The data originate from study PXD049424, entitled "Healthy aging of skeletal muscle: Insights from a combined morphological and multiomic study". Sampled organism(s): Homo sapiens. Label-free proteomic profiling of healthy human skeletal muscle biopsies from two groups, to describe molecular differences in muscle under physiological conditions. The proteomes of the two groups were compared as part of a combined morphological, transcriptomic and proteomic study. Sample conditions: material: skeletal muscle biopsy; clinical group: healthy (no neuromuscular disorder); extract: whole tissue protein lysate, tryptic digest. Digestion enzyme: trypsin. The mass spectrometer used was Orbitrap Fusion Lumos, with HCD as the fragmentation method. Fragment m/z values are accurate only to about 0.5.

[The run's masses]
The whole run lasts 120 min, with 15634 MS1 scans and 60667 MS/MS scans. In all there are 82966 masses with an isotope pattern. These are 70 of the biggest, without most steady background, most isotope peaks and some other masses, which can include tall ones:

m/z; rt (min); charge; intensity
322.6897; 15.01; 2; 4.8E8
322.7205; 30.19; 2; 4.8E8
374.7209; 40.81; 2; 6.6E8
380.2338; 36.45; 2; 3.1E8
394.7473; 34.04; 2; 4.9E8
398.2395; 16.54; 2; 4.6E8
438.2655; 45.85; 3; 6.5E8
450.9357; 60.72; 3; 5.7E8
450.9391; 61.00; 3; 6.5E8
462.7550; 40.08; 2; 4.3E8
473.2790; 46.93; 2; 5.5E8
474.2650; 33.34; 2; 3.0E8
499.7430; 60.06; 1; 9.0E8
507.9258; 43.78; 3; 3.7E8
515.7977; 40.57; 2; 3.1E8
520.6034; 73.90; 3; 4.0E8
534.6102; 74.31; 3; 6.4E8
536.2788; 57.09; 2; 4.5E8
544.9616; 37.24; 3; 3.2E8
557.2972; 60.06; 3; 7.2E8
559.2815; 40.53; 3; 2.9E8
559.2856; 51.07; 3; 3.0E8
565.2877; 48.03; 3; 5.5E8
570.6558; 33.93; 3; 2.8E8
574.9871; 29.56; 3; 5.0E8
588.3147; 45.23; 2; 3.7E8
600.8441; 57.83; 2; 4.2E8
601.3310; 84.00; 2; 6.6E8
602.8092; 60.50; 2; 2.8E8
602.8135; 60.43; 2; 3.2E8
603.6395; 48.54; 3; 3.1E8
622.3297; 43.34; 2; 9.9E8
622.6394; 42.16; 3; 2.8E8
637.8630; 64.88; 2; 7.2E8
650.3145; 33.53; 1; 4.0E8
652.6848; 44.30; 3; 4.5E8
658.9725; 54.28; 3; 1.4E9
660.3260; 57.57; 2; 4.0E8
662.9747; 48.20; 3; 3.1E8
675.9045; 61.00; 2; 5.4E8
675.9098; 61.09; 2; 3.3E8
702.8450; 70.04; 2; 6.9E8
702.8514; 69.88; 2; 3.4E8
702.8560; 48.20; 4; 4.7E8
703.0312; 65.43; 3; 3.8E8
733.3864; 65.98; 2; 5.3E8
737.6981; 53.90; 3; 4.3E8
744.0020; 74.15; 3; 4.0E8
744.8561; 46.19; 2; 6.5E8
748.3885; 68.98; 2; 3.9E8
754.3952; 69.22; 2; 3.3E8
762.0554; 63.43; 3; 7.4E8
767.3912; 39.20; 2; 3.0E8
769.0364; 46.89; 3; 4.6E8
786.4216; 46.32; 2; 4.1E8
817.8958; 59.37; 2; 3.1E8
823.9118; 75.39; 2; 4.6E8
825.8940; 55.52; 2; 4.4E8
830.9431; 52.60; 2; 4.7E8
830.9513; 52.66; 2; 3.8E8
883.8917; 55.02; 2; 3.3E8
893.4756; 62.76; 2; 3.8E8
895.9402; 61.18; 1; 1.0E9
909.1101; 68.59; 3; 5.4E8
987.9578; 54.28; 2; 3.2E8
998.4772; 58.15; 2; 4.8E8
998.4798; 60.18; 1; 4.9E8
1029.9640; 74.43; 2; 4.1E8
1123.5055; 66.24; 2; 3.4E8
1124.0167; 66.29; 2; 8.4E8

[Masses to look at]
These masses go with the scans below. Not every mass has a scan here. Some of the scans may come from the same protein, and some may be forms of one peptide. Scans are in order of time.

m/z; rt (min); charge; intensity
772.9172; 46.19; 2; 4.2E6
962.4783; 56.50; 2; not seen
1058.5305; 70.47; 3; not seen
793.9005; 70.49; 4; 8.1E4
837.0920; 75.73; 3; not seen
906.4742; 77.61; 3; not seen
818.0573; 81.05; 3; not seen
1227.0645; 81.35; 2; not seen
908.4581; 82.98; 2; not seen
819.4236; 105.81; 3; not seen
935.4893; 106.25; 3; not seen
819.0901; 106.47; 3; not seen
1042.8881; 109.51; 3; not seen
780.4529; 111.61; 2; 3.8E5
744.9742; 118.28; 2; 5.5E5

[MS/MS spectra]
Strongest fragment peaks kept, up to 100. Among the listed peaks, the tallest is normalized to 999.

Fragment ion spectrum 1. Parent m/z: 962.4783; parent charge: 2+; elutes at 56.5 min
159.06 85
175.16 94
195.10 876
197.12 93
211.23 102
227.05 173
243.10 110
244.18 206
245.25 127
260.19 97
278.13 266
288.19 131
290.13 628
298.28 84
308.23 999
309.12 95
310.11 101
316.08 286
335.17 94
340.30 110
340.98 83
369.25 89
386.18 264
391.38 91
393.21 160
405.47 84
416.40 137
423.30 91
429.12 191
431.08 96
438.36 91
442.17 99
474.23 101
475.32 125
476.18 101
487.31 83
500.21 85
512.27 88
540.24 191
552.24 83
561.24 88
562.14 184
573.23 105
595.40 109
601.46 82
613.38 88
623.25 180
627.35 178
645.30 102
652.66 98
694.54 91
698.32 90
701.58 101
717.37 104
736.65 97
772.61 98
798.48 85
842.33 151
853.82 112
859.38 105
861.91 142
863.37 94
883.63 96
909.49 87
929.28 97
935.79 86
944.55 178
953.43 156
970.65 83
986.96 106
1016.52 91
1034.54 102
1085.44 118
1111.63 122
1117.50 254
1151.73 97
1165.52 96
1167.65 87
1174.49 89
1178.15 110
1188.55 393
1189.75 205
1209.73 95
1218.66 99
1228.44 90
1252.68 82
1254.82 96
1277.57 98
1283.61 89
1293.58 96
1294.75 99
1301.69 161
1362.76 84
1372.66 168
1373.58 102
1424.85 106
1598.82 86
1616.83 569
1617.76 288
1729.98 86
ID: HGIPFALATSSGSASFDMK (highly likely)
Peak annotations: b2 = 195.10, y2-H2O = 260.19, y2 = 278.13, b3-H2O = 290.13, b3 = 308.23, y3 = 393.21, y4 = 540.24, b5 = 552.24, a6 = 595.40, b6 = 623.25, y5 = 627.35, y6 = 698.32, y8 = 842.33, y9 = 929.28, p-H2O++ = 953.43, y10 = 1016.52, a12 = 1111.63, y11 = 1117.50, y12 = 1188.55, y12 M+1 = 1189.75, y13-H2O = 1283.61, y13 = 1301.69, y14 = 1372.66, y14 M+1 = 1373.58, y16 = 1616.83, y16 M+1 = 1617.76, y17 = 1729.98

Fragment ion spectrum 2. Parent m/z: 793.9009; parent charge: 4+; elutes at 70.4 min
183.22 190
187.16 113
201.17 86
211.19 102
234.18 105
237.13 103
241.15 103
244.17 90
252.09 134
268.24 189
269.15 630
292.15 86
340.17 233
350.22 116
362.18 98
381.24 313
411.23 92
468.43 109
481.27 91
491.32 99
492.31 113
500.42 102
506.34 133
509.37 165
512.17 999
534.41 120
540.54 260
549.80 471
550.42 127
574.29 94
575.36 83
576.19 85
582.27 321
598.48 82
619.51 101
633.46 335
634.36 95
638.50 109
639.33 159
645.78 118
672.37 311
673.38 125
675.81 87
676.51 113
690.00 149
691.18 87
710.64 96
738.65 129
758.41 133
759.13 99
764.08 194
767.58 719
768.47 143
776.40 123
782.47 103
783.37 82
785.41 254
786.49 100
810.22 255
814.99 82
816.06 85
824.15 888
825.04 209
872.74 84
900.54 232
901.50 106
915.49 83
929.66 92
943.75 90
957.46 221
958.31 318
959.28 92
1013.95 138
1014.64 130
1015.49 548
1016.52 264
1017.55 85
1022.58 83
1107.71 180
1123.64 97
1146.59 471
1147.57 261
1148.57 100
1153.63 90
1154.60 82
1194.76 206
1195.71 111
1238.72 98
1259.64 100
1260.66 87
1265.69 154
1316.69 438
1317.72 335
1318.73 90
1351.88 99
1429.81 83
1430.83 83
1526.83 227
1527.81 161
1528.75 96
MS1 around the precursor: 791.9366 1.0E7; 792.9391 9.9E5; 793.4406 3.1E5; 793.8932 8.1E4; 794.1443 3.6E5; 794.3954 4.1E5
ID: MHAAYIRPGGVHQDLPLGLMDDIYQFSK (almost certain)
Peak annotations: y2 = 234.18, a2 = 241.15, b2 = 269.15, b3 = 340.17, y3 = 381.24, b4 = 411.23, y4-H2O = 491.32, y4-NH3 = 492.31, y4 = 509.37, b14+++ = 512.17, b15+++ = 549.80, b5 = 574.29, b16+++ = 582.27, y5 = 672.37, y5 M+1 = 673.38, b14-H2O++ or b21+++ = 758.41, y13++ = 764.08, b14++ = 767.58, y6 = 785.41, y6 M+1 = 786.49, b15-H2O++ = 814.99, b15++ = 824.15, b16++ = 872.74, y7 = 900.54, y7 M+1 = 901.50, b18++ = 957.46, y8 = 1015.49, y8 M+1 = 1016.52, y9 = 1146.59, y9 M+1 = 1147.57, b11 = 1153.63, b11 M+1 = 1154.60, b22++ = 1194.76, y10 = 1259.64, y10 M+1 = 1260.66, y11 = 1316.69, y11 M+1 = 1317.72, y12 = 1429.81, y12 M+1 = 1430.83, y13 = 1526.83, y13 M+1 = 1527.81

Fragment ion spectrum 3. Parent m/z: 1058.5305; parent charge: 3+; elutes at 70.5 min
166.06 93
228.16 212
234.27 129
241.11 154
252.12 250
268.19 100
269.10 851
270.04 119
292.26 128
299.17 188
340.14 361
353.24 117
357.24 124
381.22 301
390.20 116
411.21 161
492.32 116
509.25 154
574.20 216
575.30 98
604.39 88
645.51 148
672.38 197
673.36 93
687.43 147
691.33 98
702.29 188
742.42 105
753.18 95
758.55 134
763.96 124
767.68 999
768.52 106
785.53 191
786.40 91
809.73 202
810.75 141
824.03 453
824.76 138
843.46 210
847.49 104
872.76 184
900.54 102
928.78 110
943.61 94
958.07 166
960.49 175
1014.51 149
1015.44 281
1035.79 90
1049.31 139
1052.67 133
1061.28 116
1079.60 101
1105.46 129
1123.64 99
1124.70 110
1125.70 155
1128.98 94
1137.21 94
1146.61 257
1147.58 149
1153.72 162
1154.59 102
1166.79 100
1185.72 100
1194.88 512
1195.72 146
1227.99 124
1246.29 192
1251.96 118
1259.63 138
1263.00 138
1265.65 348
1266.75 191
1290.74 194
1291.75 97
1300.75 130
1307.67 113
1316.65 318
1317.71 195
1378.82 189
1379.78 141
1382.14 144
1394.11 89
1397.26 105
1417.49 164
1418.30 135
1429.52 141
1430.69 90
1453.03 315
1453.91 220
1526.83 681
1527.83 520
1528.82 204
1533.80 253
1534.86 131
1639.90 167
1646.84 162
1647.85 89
ID: MHAAYIRPGGVHQDLPLGLMDDIYQFSK as its M+1 isotope (more likely than not); alternatively MHAAYIRPGGVHQ[Deamidated]DLPLGLMDDIYQFSK (less likely)
A deamidated peptide is hard to tell from a heavier isotope of the unmodified one.
Peak annotations under the best match: y2 = 234.27, a2 = 241.11, b2 = 269.10, b3 = 340.14, y3 = 381.22, b4 = 411.21, y4-NH3 = 492.32, y4 = 509.25, b5 = 574.20, b5 M+1 = 575.30, y5 = 672.38, y5 M+1 = 673.36, b6 = 687.43, b14-H2O++ or b21+++ = 758.55, y13++ = 763.96, b14++ = 767.68, y6 = 785.53, y6 M+1 = 786.40, b15++ = 824.03, b7 = 843.46, b16++ = 872.76, y7 = 900.54, y8 = 1015.44, b20++ or y19-H2O++ = 1079.60, b21++ = 1137.21, y9 = 1146.61, y9 M+1 = 1147.58, b11 = 1153.72, b11 M+1 = 1154.59, b22-H2O++ = 1185.72, b22++ = 1194.88, y10 = 1259.63, b12 = 1290.74, b12 M+1 = 1291.75, y11 = 1316.65, y11 M+1 = 1317.71, y25++ = 1417.49, y26++ = 1453.03, y13 = 1526.83, y13 M+1 = 1527.83, b14 = 1533.80, b14 M+1 = 1534.86, y14 = 1639.90, b15 = 1646.84, b15 M+1 = 1647.85

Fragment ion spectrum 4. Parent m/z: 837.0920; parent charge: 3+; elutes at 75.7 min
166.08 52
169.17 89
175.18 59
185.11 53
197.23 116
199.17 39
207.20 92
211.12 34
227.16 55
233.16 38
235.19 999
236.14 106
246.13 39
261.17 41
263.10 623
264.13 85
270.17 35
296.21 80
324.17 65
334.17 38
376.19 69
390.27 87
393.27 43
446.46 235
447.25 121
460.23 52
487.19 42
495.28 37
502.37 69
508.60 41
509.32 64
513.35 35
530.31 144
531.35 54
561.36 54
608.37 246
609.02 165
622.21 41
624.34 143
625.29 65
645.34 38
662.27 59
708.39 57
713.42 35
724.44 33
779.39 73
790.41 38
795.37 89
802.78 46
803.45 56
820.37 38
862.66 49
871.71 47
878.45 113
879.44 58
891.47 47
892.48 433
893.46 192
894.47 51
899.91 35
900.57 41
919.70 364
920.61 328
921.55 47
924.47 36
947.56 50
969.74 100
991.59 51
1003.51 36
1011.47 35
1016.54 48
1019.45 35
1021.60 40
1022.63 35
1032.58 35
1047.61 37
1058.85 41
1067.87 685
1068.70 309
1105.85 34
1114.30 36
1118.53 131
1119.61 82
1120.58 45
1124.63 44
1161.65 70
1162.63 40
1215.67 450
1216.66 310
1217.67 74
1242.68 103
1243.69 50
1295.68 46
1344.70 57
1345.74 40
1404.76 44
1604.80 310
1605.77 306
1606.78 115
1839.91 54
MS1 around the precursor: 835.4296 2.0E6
ID: DFLPVVPHPYEPPEPSFDTVAR (highly likely)
Peak annotations: y1 = 175.18, a2 = 235.19, b2 = 263.10, b3 = 376.19, y4 or y8++ = 446.46, y5 = 561.36, y11++ = 608.37, y6 = 708.39, y7 = 795.37, y8 = 892.48, y8 M+1 = 893.46, y16++ = 919.70, y17++ = 969.74, y9-H2O = 1003.51, y9 = 1021.60, b18++ = 1032.58, y19++ = 1067.87, y10 = 1118.53, y10 M+1 = 1119.61, y11 = 1215.67, y11 M+1 = 1216.66, y12 = 1344.70, y12 M+1 = 1345.74, y14 = 1604.80, y14 M+1 = 1605.77

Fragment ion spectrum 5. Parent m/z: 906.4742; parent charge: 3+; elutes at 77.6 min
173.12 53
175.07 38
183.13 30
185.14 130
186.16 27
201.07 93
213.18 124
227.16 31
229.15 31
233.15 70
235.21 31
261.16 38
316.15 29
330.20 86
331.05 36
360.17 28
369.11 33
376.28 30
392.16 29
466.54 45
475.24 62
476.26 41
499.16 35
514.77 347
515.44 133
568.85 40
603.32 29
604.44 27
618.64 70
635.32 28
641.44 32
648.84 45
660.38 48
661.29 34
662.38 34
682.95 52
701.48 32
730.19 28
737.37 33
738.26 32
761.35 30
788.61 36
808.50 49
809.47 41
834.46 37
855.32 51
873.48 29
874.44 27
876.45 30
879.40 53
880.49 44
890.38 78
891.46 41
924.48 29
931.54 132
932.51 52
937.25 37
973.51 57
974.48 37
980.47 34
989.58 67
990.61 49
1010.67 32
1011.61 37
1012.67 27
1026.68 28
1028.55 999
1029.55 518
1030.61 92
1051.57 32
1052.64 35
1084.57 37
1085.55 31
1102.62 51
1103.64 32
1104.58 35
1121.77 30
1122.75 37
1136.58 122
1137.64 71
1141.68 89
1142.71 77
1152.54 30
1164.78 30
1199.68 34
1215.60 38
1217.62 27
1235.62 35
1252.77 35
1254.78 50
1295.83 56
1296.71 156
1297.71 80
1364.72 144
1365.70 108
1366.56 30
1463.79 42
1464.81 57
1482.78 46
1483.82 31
ID: VLFDPESGQYVEVLLPPSSPGPPHR (almost certain)
Peak annotations: y1 = 175.07, a2 = 185.14, b2 = 213.18, b4 = 475.24, y10++ = 514.77, y6 = 660.38, b6 = 701.48, y8 = 834.46, y9 = 931.54, y9 M+1 = 932.51, b9 = 973.51, b9 M+1 = 974.48, y10 = 1028.55, b10 = 1136.58, b10 M+1 = 1137.64, y11 = 1141.68, y11 M+1 = 1142.71, b11-H2O = 1217.62, b11 = 1235.62, y12 = 1254.78, b12 = 1364.72, b12 M+1 = 1365.70, b13 = 1463.79, y14 = 1482.78, y14 M+1 = 1483.82

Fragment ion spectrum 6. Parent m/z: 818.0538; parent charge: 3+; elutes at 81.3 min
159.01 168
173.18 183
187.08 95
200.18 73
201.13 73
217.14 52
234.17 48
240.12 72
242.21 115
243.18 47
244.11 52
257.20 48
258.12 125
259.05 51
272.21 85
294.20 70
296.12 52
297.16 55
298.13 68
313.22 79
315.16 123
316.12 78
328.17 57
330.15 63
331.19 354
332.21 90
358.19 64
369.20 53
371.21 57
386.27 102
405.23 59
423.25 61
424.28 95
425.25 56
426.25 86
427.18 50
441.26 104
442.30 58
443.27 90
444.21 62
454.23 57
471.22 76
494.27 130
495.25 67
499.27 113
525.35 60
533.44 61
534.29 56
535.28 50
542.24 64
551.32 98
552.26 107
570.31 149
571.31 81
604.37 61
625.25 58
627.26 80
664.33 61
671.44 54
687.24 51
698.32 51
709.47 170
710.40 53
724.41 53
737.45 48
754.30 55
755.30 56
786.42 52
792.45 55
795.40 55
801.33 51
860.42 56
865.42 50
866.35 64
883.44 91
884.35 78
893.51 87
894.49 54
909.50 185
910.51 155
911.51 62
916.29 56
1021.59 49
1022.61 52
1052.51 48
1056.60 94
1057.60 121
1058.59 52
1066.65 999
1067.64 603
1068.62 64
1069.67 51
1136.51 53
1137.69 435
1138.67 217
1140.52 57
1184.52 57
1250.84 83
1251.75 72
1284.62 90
ID: QWQPDVEWAQQFGGAVMYPSK (almost certain)
Peak annotations: immonium W = 159.01, y2-NH3 = 217.14, y2 = 234.17, b2-H2O = 297.16, b2-NH3 = 298.13, b2 = 315.16, y3 = 331.19, b3-NH3 = 426.25, b3 = 443.27, y4 = 494.27, y5 = 625.25, y6 = 724.41, b6 = 754.30, y7 = 795.40, b7-NH3 = 866.35, b7 = 883.44, y9 = 909.50, y10 = 1056.60, b9 = 1140.52, y11 = 1184.52

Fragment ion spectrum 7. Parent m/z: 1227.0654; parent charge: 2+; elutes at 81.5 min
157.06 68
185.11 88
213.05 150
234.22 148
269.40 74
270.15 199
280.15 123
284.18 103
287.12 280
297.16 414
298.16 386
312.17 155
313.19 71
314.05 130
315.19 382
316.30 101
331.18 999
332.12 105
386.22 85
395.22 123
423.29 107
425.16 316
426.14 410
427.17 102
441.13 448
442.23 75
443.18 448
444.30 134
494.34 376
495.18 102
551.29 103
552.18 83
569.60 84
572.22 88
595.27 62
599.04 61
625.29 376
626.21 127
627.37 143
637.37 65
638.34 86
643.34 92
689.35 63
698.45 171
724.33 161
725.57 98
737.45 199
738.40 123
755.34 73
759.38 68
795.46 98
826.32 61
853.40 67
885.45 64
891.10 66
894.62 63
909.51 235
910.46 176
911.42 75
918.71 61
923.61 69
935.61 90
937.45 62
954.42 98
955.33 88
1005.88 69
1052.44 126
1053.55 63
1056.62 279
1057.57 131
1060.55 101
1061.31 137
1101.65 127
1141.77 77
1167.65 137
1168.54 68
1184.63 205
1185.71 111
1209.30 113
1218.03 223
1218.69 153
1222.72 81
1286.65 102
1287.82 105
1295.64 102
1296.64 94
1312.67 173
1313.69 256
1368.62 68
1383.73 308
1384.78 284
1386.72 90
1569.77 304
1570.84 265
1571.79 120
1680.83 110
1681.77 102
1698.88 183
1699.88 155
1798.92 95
ID: unknown

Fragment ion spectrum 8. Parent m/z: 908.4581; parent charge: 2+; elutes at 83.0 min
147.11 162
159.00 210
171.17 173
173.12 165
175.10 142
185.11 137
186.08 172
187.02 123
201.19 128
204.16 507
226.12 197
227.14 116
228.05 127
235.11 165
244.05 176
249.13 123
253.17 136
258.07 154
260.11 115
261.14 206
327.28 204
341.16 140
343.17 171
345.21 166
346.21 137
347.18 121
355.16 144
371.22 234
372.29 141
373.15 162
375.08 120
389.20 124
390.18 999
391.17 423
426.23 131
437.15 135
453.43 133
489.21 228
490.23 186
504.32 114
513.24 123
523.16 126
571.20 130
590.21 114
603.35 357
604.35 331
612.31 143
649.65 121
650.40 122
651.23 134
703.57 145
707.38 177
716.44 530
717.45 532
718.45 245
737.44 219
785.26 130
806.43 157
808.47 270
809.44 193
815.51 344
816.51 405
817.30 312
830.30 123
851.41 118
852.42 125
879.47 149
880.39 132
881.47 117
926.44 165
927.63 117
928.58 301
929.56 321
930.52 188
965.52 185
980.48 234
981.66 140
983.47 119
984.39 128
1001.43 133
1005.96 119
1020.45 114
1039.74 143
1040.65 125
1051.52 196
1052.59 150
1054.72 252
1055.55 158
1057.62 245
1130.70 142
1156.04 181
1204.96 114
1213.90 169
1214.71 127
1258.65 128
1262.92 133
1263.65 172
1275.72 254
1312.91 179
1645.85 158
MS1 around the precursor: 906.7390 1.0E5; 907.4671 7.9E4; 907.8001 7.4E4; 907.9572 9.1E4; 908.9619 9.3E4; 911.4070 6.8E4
ID: GLSDGEWQQVLNVWGK (almost certain)
Peak annotations: y1 = 147.11, immonium W = 159.00, b2 = 171.17, y2 = 204.16, b3 = 258.07, a4 = 345.21, b4-H2O = 355.16, b4 = 373.15, y3 = 390.18, y4 = 489.21, y5 = 603.35, y6 = 716.44, y7 = 815.51, b9-H2O = 983.47, b9-NH3 = 984.39, b9 = 1001.43, y14 = 1645.85

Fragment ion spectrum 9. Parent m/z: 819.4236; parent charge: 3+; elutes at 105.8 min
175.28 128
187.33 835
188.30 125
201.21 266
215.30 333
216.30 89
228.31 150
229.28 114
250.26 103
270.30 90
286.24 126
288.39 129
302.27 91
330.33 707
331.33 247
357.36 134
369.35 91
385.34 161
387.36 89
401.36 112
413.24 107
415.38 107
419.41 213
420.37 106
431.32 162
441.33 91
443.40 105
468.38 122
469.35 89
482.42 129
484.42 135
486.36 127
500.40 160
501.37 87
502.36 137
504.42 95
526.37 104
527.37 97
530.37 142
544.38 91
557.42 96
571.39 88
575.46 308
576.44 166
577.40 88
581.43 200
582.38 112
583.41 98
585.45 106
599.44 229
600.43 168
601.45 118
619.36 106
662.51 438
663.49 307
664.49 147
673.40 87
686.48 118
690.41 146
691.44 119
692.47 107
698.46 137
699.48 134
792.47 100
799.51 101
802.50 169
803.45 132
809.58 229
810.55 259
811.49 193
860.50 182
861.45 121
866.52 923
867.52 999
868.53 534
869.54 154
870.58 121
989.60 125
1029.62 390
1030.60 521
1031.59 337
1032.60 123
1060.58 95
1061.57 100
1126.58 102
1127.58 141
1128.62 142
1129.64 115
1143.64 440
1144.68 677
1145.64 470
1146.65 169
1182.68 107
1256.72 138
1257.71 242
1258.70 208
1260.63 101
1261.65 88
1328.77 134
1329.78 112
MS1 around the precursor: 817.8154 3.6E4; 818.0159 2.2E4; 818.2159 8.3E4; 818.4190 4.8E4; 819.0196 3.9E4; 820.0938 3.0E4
ID: TIDIGVVTAEEALNYGFSGVMLR as its M+1 isotope (more likely than not); alternatively TIDIGVVTAEEALN[Deamidated]YGFSGVMLR (less likely)
A deamidated peptide is hard to tell from a heavier isotope of the unmodified one.
Peak annotations under the best match: y1 = 175.28, a2 = 187.33, b2 = 215.30, y2-H2O = 270.30, y2 or y5++ = 288.39, a3 = 302.27, b3 = 330.33, y3-H2O = 401.36, a4 = 415.38, y3 = 419.41, b4 = 443.40, b5-H2O = 482.42, y5-H2O = 557.42, y5 = 575.46, b6-H2O = 581.43, b6 = 599.44, y6 = 662.51, b7 = 698.46, b8 = 799.51, y7 = 809.58, y8 = 866.52, y9 = 1029.62, b11 = 1128.62, b11 M+1 = 1129.64, y10 = 1143.64, y11 = 1256.72

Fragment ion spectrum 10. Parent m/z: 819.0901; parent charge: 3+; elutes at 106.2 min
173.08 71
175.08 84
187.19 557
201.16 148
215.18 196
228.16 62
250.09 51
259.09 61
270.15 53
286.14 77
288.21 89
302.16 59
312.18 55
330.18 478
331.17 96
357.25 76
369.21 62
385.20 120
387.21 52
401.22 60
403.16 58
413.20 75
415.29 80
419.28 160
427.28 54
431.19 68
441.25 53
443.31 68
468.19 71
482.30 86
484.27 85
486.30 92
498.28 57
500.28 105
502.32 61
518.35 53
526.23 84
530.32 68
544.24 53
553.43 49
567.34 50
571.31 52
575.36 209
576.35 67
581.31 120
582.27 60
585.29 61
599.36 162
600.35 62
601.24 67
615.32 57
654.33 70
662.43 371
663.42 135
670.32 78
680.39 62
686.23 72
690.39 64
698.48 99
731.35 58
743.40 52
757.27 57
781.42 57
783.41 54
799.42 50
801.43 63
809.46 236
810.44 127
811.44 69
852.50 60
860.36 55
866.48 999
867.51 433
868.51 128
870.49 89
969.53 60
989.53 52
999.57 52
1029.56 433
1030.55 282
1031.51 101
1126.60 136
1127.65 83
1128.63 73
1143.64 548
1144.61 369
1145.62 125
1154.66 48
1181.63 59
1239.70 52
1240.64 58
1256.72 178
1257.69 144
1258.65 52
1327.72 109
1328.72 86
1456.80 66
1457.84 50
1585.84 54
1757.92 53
ID: TIDIGVVTAEEALNYGFSGVMLR (almost certain)
Peak annotations: y1 = 175.08, a2 = 187.19, b2 = 215.18, y2 = 288.21, a3 = 302.16, b3-H2O = 312.18, b3 = 330.18, y3-H2O = 401.22, a4 = 415.29, y3 = 419.28, b4 = 443.31, b5-H2O = 482.30, b5 or y4-H2O = 500.28, y4 = 518.35, y5 = 575.36, y5 M+1 = 576.35, b6-H2O = 581.31, b6-H2O M+1 = 582.27, b6 = 599.36, y6 = 662.43, y6 M+1 = 663.42, b7-H2O = 680.39, b7 = 698.48, b8-H2O = 781.42, b8 = 799.42, y7 = 809.46, y7 M+1 = 810.44, b9-H2O = 852.50, y8 = 866.48, y8 M+1 = 867.51, b9 = 870.49, b10 = 999.57, y9 = 1029.56, y9 M+1 = 1030.55, y10-NH3 = 1126.60, y10-NH3 M+1 = 1127.65, y10 = 1143.64, y10 M+1 = 1144.61, b12-H2O = 1181.63, y11-NH3 = 1239.70, y11 = 1256.72, y11 M+1 = 1257.69, y12 = 1327.72, y12 M+1 = 1328.72, y13 = 1456.80, y13 M+1 = 1457.84, y14 = 1585.84, y16 = 1757.92

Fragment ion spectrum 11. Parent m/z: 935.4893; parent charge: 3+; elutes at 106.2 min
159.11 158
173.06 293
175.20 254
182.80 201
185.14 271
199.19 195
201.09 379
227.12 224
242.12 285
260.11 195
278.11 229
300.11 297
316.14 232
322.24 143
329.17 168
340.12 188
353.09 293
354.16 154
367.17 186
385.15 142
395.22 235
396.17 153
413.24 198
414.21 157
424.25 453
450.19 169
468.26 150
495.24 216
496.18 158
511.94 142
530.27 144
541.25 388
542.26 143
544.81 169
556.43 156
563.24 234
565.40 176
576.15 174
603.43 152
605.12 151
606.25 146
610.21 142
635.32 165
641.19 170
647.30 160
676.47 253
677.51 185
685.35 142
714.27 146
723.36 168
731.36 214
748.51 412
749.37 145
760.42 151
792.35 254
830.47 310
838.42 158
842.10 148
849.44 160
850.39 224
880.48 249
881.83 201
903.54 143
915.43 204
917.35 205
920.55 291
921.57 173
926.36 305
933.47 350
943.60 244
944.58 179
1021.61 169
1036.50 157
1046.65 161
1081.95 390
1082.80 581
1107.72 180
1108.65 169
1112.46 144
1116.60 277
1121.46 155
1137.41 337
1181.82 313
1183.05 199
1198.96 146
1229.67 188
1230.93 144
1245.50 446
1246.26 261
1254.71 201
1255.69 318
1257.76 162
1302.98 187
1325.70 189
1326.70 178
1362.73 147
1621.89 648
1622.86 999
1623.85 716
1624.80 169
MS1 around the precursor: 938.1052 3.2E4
ID: EAQQQFTEPAFISPLPPGPASPAAVPR as its M+1 isotope (about even); alternatively VVQNDAYTAPALPSSIRTKALTNMSR (less likely)
More than one sequence is compatible with the scan.
Peak annotations under the best match: a2 = 173.06, y1 = 175.20, b2 = 201.09, b3 = 329.17, y4-H2O = 424.25, y5-H2O = 495.24, y6 = 610.21, b6-H2O = 714.27, y21++ = 1036.50, b10-H2O = 1112.46, y12 = 1116.60, b22-H2O++ = 1137.41, b23++ = 1181.82, y13 = 1229.67, b25-H2O++ = 1257.76

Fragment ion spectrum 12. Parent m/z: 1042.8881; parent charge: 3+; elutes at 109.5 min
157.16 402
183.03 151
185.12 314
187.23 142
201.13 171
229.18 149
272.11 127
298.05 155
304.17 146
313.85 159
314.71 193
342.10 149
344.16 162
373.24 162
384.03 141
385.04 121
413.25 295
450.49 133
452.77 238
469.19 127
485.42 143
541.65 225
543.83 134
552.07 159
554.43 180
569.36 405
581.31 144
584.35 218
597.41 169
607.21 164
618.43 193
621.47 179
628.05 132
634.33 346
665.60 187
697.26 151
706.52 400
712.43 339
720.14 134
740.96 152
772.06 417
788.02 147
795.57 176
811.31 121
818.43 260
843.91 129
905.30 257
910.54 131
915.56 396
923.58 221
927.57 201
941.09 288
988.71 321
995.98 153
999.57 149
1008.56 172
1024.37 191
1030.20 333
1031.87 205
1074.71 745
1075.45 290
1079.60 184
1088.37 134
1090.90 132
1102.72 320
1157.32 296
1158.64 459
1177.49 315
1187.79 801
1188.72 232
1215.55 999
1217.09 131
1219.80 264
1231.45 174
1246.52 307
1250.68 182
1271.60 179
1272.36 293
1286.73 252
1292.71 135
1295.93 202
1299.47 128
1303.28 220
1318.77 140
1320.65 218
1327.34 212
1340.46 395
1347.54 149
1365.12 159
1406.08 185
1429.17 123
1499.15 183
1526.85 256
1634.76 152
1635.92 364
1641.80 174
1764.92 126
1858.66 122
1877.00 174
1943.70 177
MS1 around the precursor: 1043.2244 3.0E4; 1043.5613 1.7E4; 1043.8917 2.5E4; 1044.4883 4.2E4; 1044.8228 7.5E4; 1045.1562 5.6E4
ID: no confident match

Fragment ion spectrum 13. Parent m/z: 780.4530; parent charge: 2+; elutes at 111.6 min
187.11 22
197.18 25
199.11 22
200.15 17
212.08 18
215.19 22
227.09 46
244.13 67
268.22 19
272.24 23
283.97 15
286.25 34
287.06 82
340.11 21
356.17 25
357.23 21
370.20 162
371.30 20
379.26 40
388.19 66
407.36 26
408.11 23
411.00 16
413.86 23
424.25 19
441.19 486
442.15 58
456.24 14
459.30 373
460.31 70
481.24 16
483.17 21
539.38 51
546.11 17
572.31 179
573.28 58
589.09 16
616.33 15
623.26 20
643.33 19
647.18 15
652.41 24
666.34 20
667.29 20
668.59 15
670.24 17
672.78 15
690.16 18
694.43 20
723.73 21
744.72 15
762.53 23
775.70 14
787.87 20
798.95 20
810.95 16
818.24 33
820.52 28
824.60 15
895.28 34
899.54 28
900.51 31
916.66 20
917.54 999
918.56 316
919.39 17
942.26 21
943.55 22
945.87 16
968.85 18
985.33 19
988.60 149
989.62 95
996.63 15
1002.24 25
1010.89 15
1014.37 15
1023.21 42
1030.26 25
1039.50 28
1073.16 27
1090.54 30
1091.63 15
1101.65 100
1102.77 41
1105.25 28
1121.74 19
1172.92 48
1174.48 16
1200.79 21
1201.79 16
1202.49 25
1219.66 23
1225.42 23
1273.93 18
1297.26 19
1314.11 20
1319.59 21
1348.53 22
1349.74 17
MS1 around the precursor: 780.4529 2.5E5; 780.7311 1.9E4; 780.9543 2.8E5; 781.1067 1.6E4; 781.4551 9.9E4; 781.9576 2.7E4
ID: [Acetyl]-MLTALAPPALPGIPR (almost certain)
Peak annotations: y2 = 272.24, b2 = 287.06, b3-H2O = 370.20, b3-H2O M+1 = 371.30, b3 = 388.19, b4-H2O = 441.19, b4 or y9++ = 459.30, y5 = 539.38, b5 = 572.31, b5 M+1 = 573.28, y6 = 652.41, y8 = 820.52, y9-H2O = 899.54, y9-NH3 = 900.51, y9 = 917.54, y9 M+1 = 918.56, y10 = 988.60, y10 M+1 = 989.62, y11 = 1101.65, y11 M+1 = 1102.77

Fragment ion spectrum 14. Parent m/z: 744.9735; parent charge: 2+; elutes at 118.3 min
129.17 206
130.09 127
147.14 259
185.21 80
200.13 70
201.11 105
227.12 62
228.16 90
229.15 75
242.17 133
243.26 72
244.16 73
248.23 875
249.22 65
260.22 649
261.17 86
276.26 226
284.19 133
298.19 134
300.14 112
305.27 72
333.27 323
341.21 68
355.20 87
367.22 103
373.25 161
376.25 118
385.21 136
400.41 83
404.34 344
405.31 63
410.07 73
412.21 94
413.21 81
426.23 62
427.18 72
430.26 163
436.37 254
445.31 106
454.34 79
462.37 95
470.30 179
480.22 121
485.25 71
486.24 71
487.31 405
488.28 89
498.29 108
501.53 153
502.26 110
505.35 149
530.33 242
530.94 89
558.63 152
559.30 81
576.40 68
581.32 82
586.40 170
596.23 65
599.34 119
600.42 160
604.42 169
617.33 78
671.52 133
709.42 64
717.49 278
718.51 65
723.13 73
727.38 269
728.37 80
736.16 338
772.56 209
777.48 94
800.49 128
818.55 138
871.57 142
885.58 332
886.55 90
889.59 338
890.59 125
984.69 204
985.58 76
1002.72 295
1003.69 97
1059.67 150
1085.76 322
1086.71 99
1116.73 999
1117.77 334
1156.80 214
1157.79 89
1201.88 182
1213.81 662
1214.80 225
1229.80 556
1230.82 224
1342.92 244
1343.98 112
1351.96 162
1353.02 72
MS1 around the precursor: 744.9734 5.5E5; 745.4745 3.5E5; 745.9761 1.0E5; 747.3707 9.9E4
ID: KHGT[Dehydrated]VVLTALGGILK (more likely than not)
Peak annotations: y1-H2O = 129.17, y1 = 147.14, y2-H2O = 242.17, b2-H2O = 248.23, y2 = 260.22, b3-H2O = 305.27, y3 = 373.25, y4 = 430.26, y5 or b5-H2O = 487.31, b5 = 505.35, a6 = 576.40, b6-H2O = 586.40, y6 = 600.42, b6 = 604.42, y7 = 671.52, b7 = 717.49, b7 M+1 = 718.51, p-H2O++ = 736.16, y8 = 772.56, b8-H2O = 800.49, b8 = 818.55, b9-H2O = 871.57, y9 = 885.58, y9 M+1 = 886.55, b9 = 889.59, b9 M+1 = 890.59, y10 or b10-H2O = 984.69, b10 = 1002.72, b10 M+1 = 1003.69, b11 = 1059.67, b12 = 1116.73, b12 M+1 = 1117.77, b13 = 1229.80, b13 M+1 = 1230.82, b14 = 1342.92, b14 M+1 = 1343.98

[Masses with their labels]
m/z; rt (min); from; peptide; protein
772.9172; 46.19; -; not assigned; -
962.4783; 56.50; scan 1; HGIPFALATSSGSASFDMK; PUDP
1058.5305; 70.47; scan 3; MHAAYIRPGGVHQDLPLGLMDDIYQFSK as its M+1 isotope (uncertain); NDUFS2
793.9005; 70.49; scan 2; MHAAYIRPGGVHQDLPLGLMDDIYQFSK; NDUFS2
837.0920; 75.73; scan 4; DFLPVVPHPYEPPEPSFDTVAR; PROB1
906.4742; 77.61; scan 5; VLFDPESGQYVEVLLPPSSPGPPHR; PROB1
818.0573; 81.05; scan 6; QWQPDVEWAQQFGGAVMYPSK; NDUFS2
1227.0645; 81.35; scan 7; not assigned; -
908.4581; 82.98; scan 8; GLSDGEWQQVLNVWGK; MB of Equus caballus, a contaminant
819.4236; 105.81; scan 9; TIDIGVVTAEEALNYGFSGVMLR as its M+1 isotope (uncertain); NDUFS2
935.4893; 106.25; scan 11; EAQQQFTEPAFISPLPPGPASPAAVPR as its M+1 isotope (only a guess); PROB1, if the peptide is right
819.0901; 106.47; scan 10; TIDIGVVTAEEALNYGFSGVMLR; NDUFS2
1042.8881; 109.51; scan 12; not assigned; -
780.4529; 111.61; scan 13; [Acetyl]-MLTALAPPALPGIPR; PROB1
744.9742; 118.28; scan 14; KHGT[Dehydrated]VVLTALGGILK (uncertain); MB of Equus caballus, a contaminant, if the peptide is right

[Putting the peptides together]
- Scans 2, 3, 6, 9 and 10: 3 peptides of NADH dehydrogenase [ubiquinone] iron-sulfur protein 2, mitochondrial (NDUFS2, O75306). These scans cover residues 36-56, 222-249 and 272-294 of its 463 residues.
- Scans 4, 5 and 13: 3 peptides of Proline-rich basic protein 1 (PROB1, E7EW31). These scans cover residues 1-15, 686-707 and 904-928 of its 1015 residues. Scan 11 may belong here too.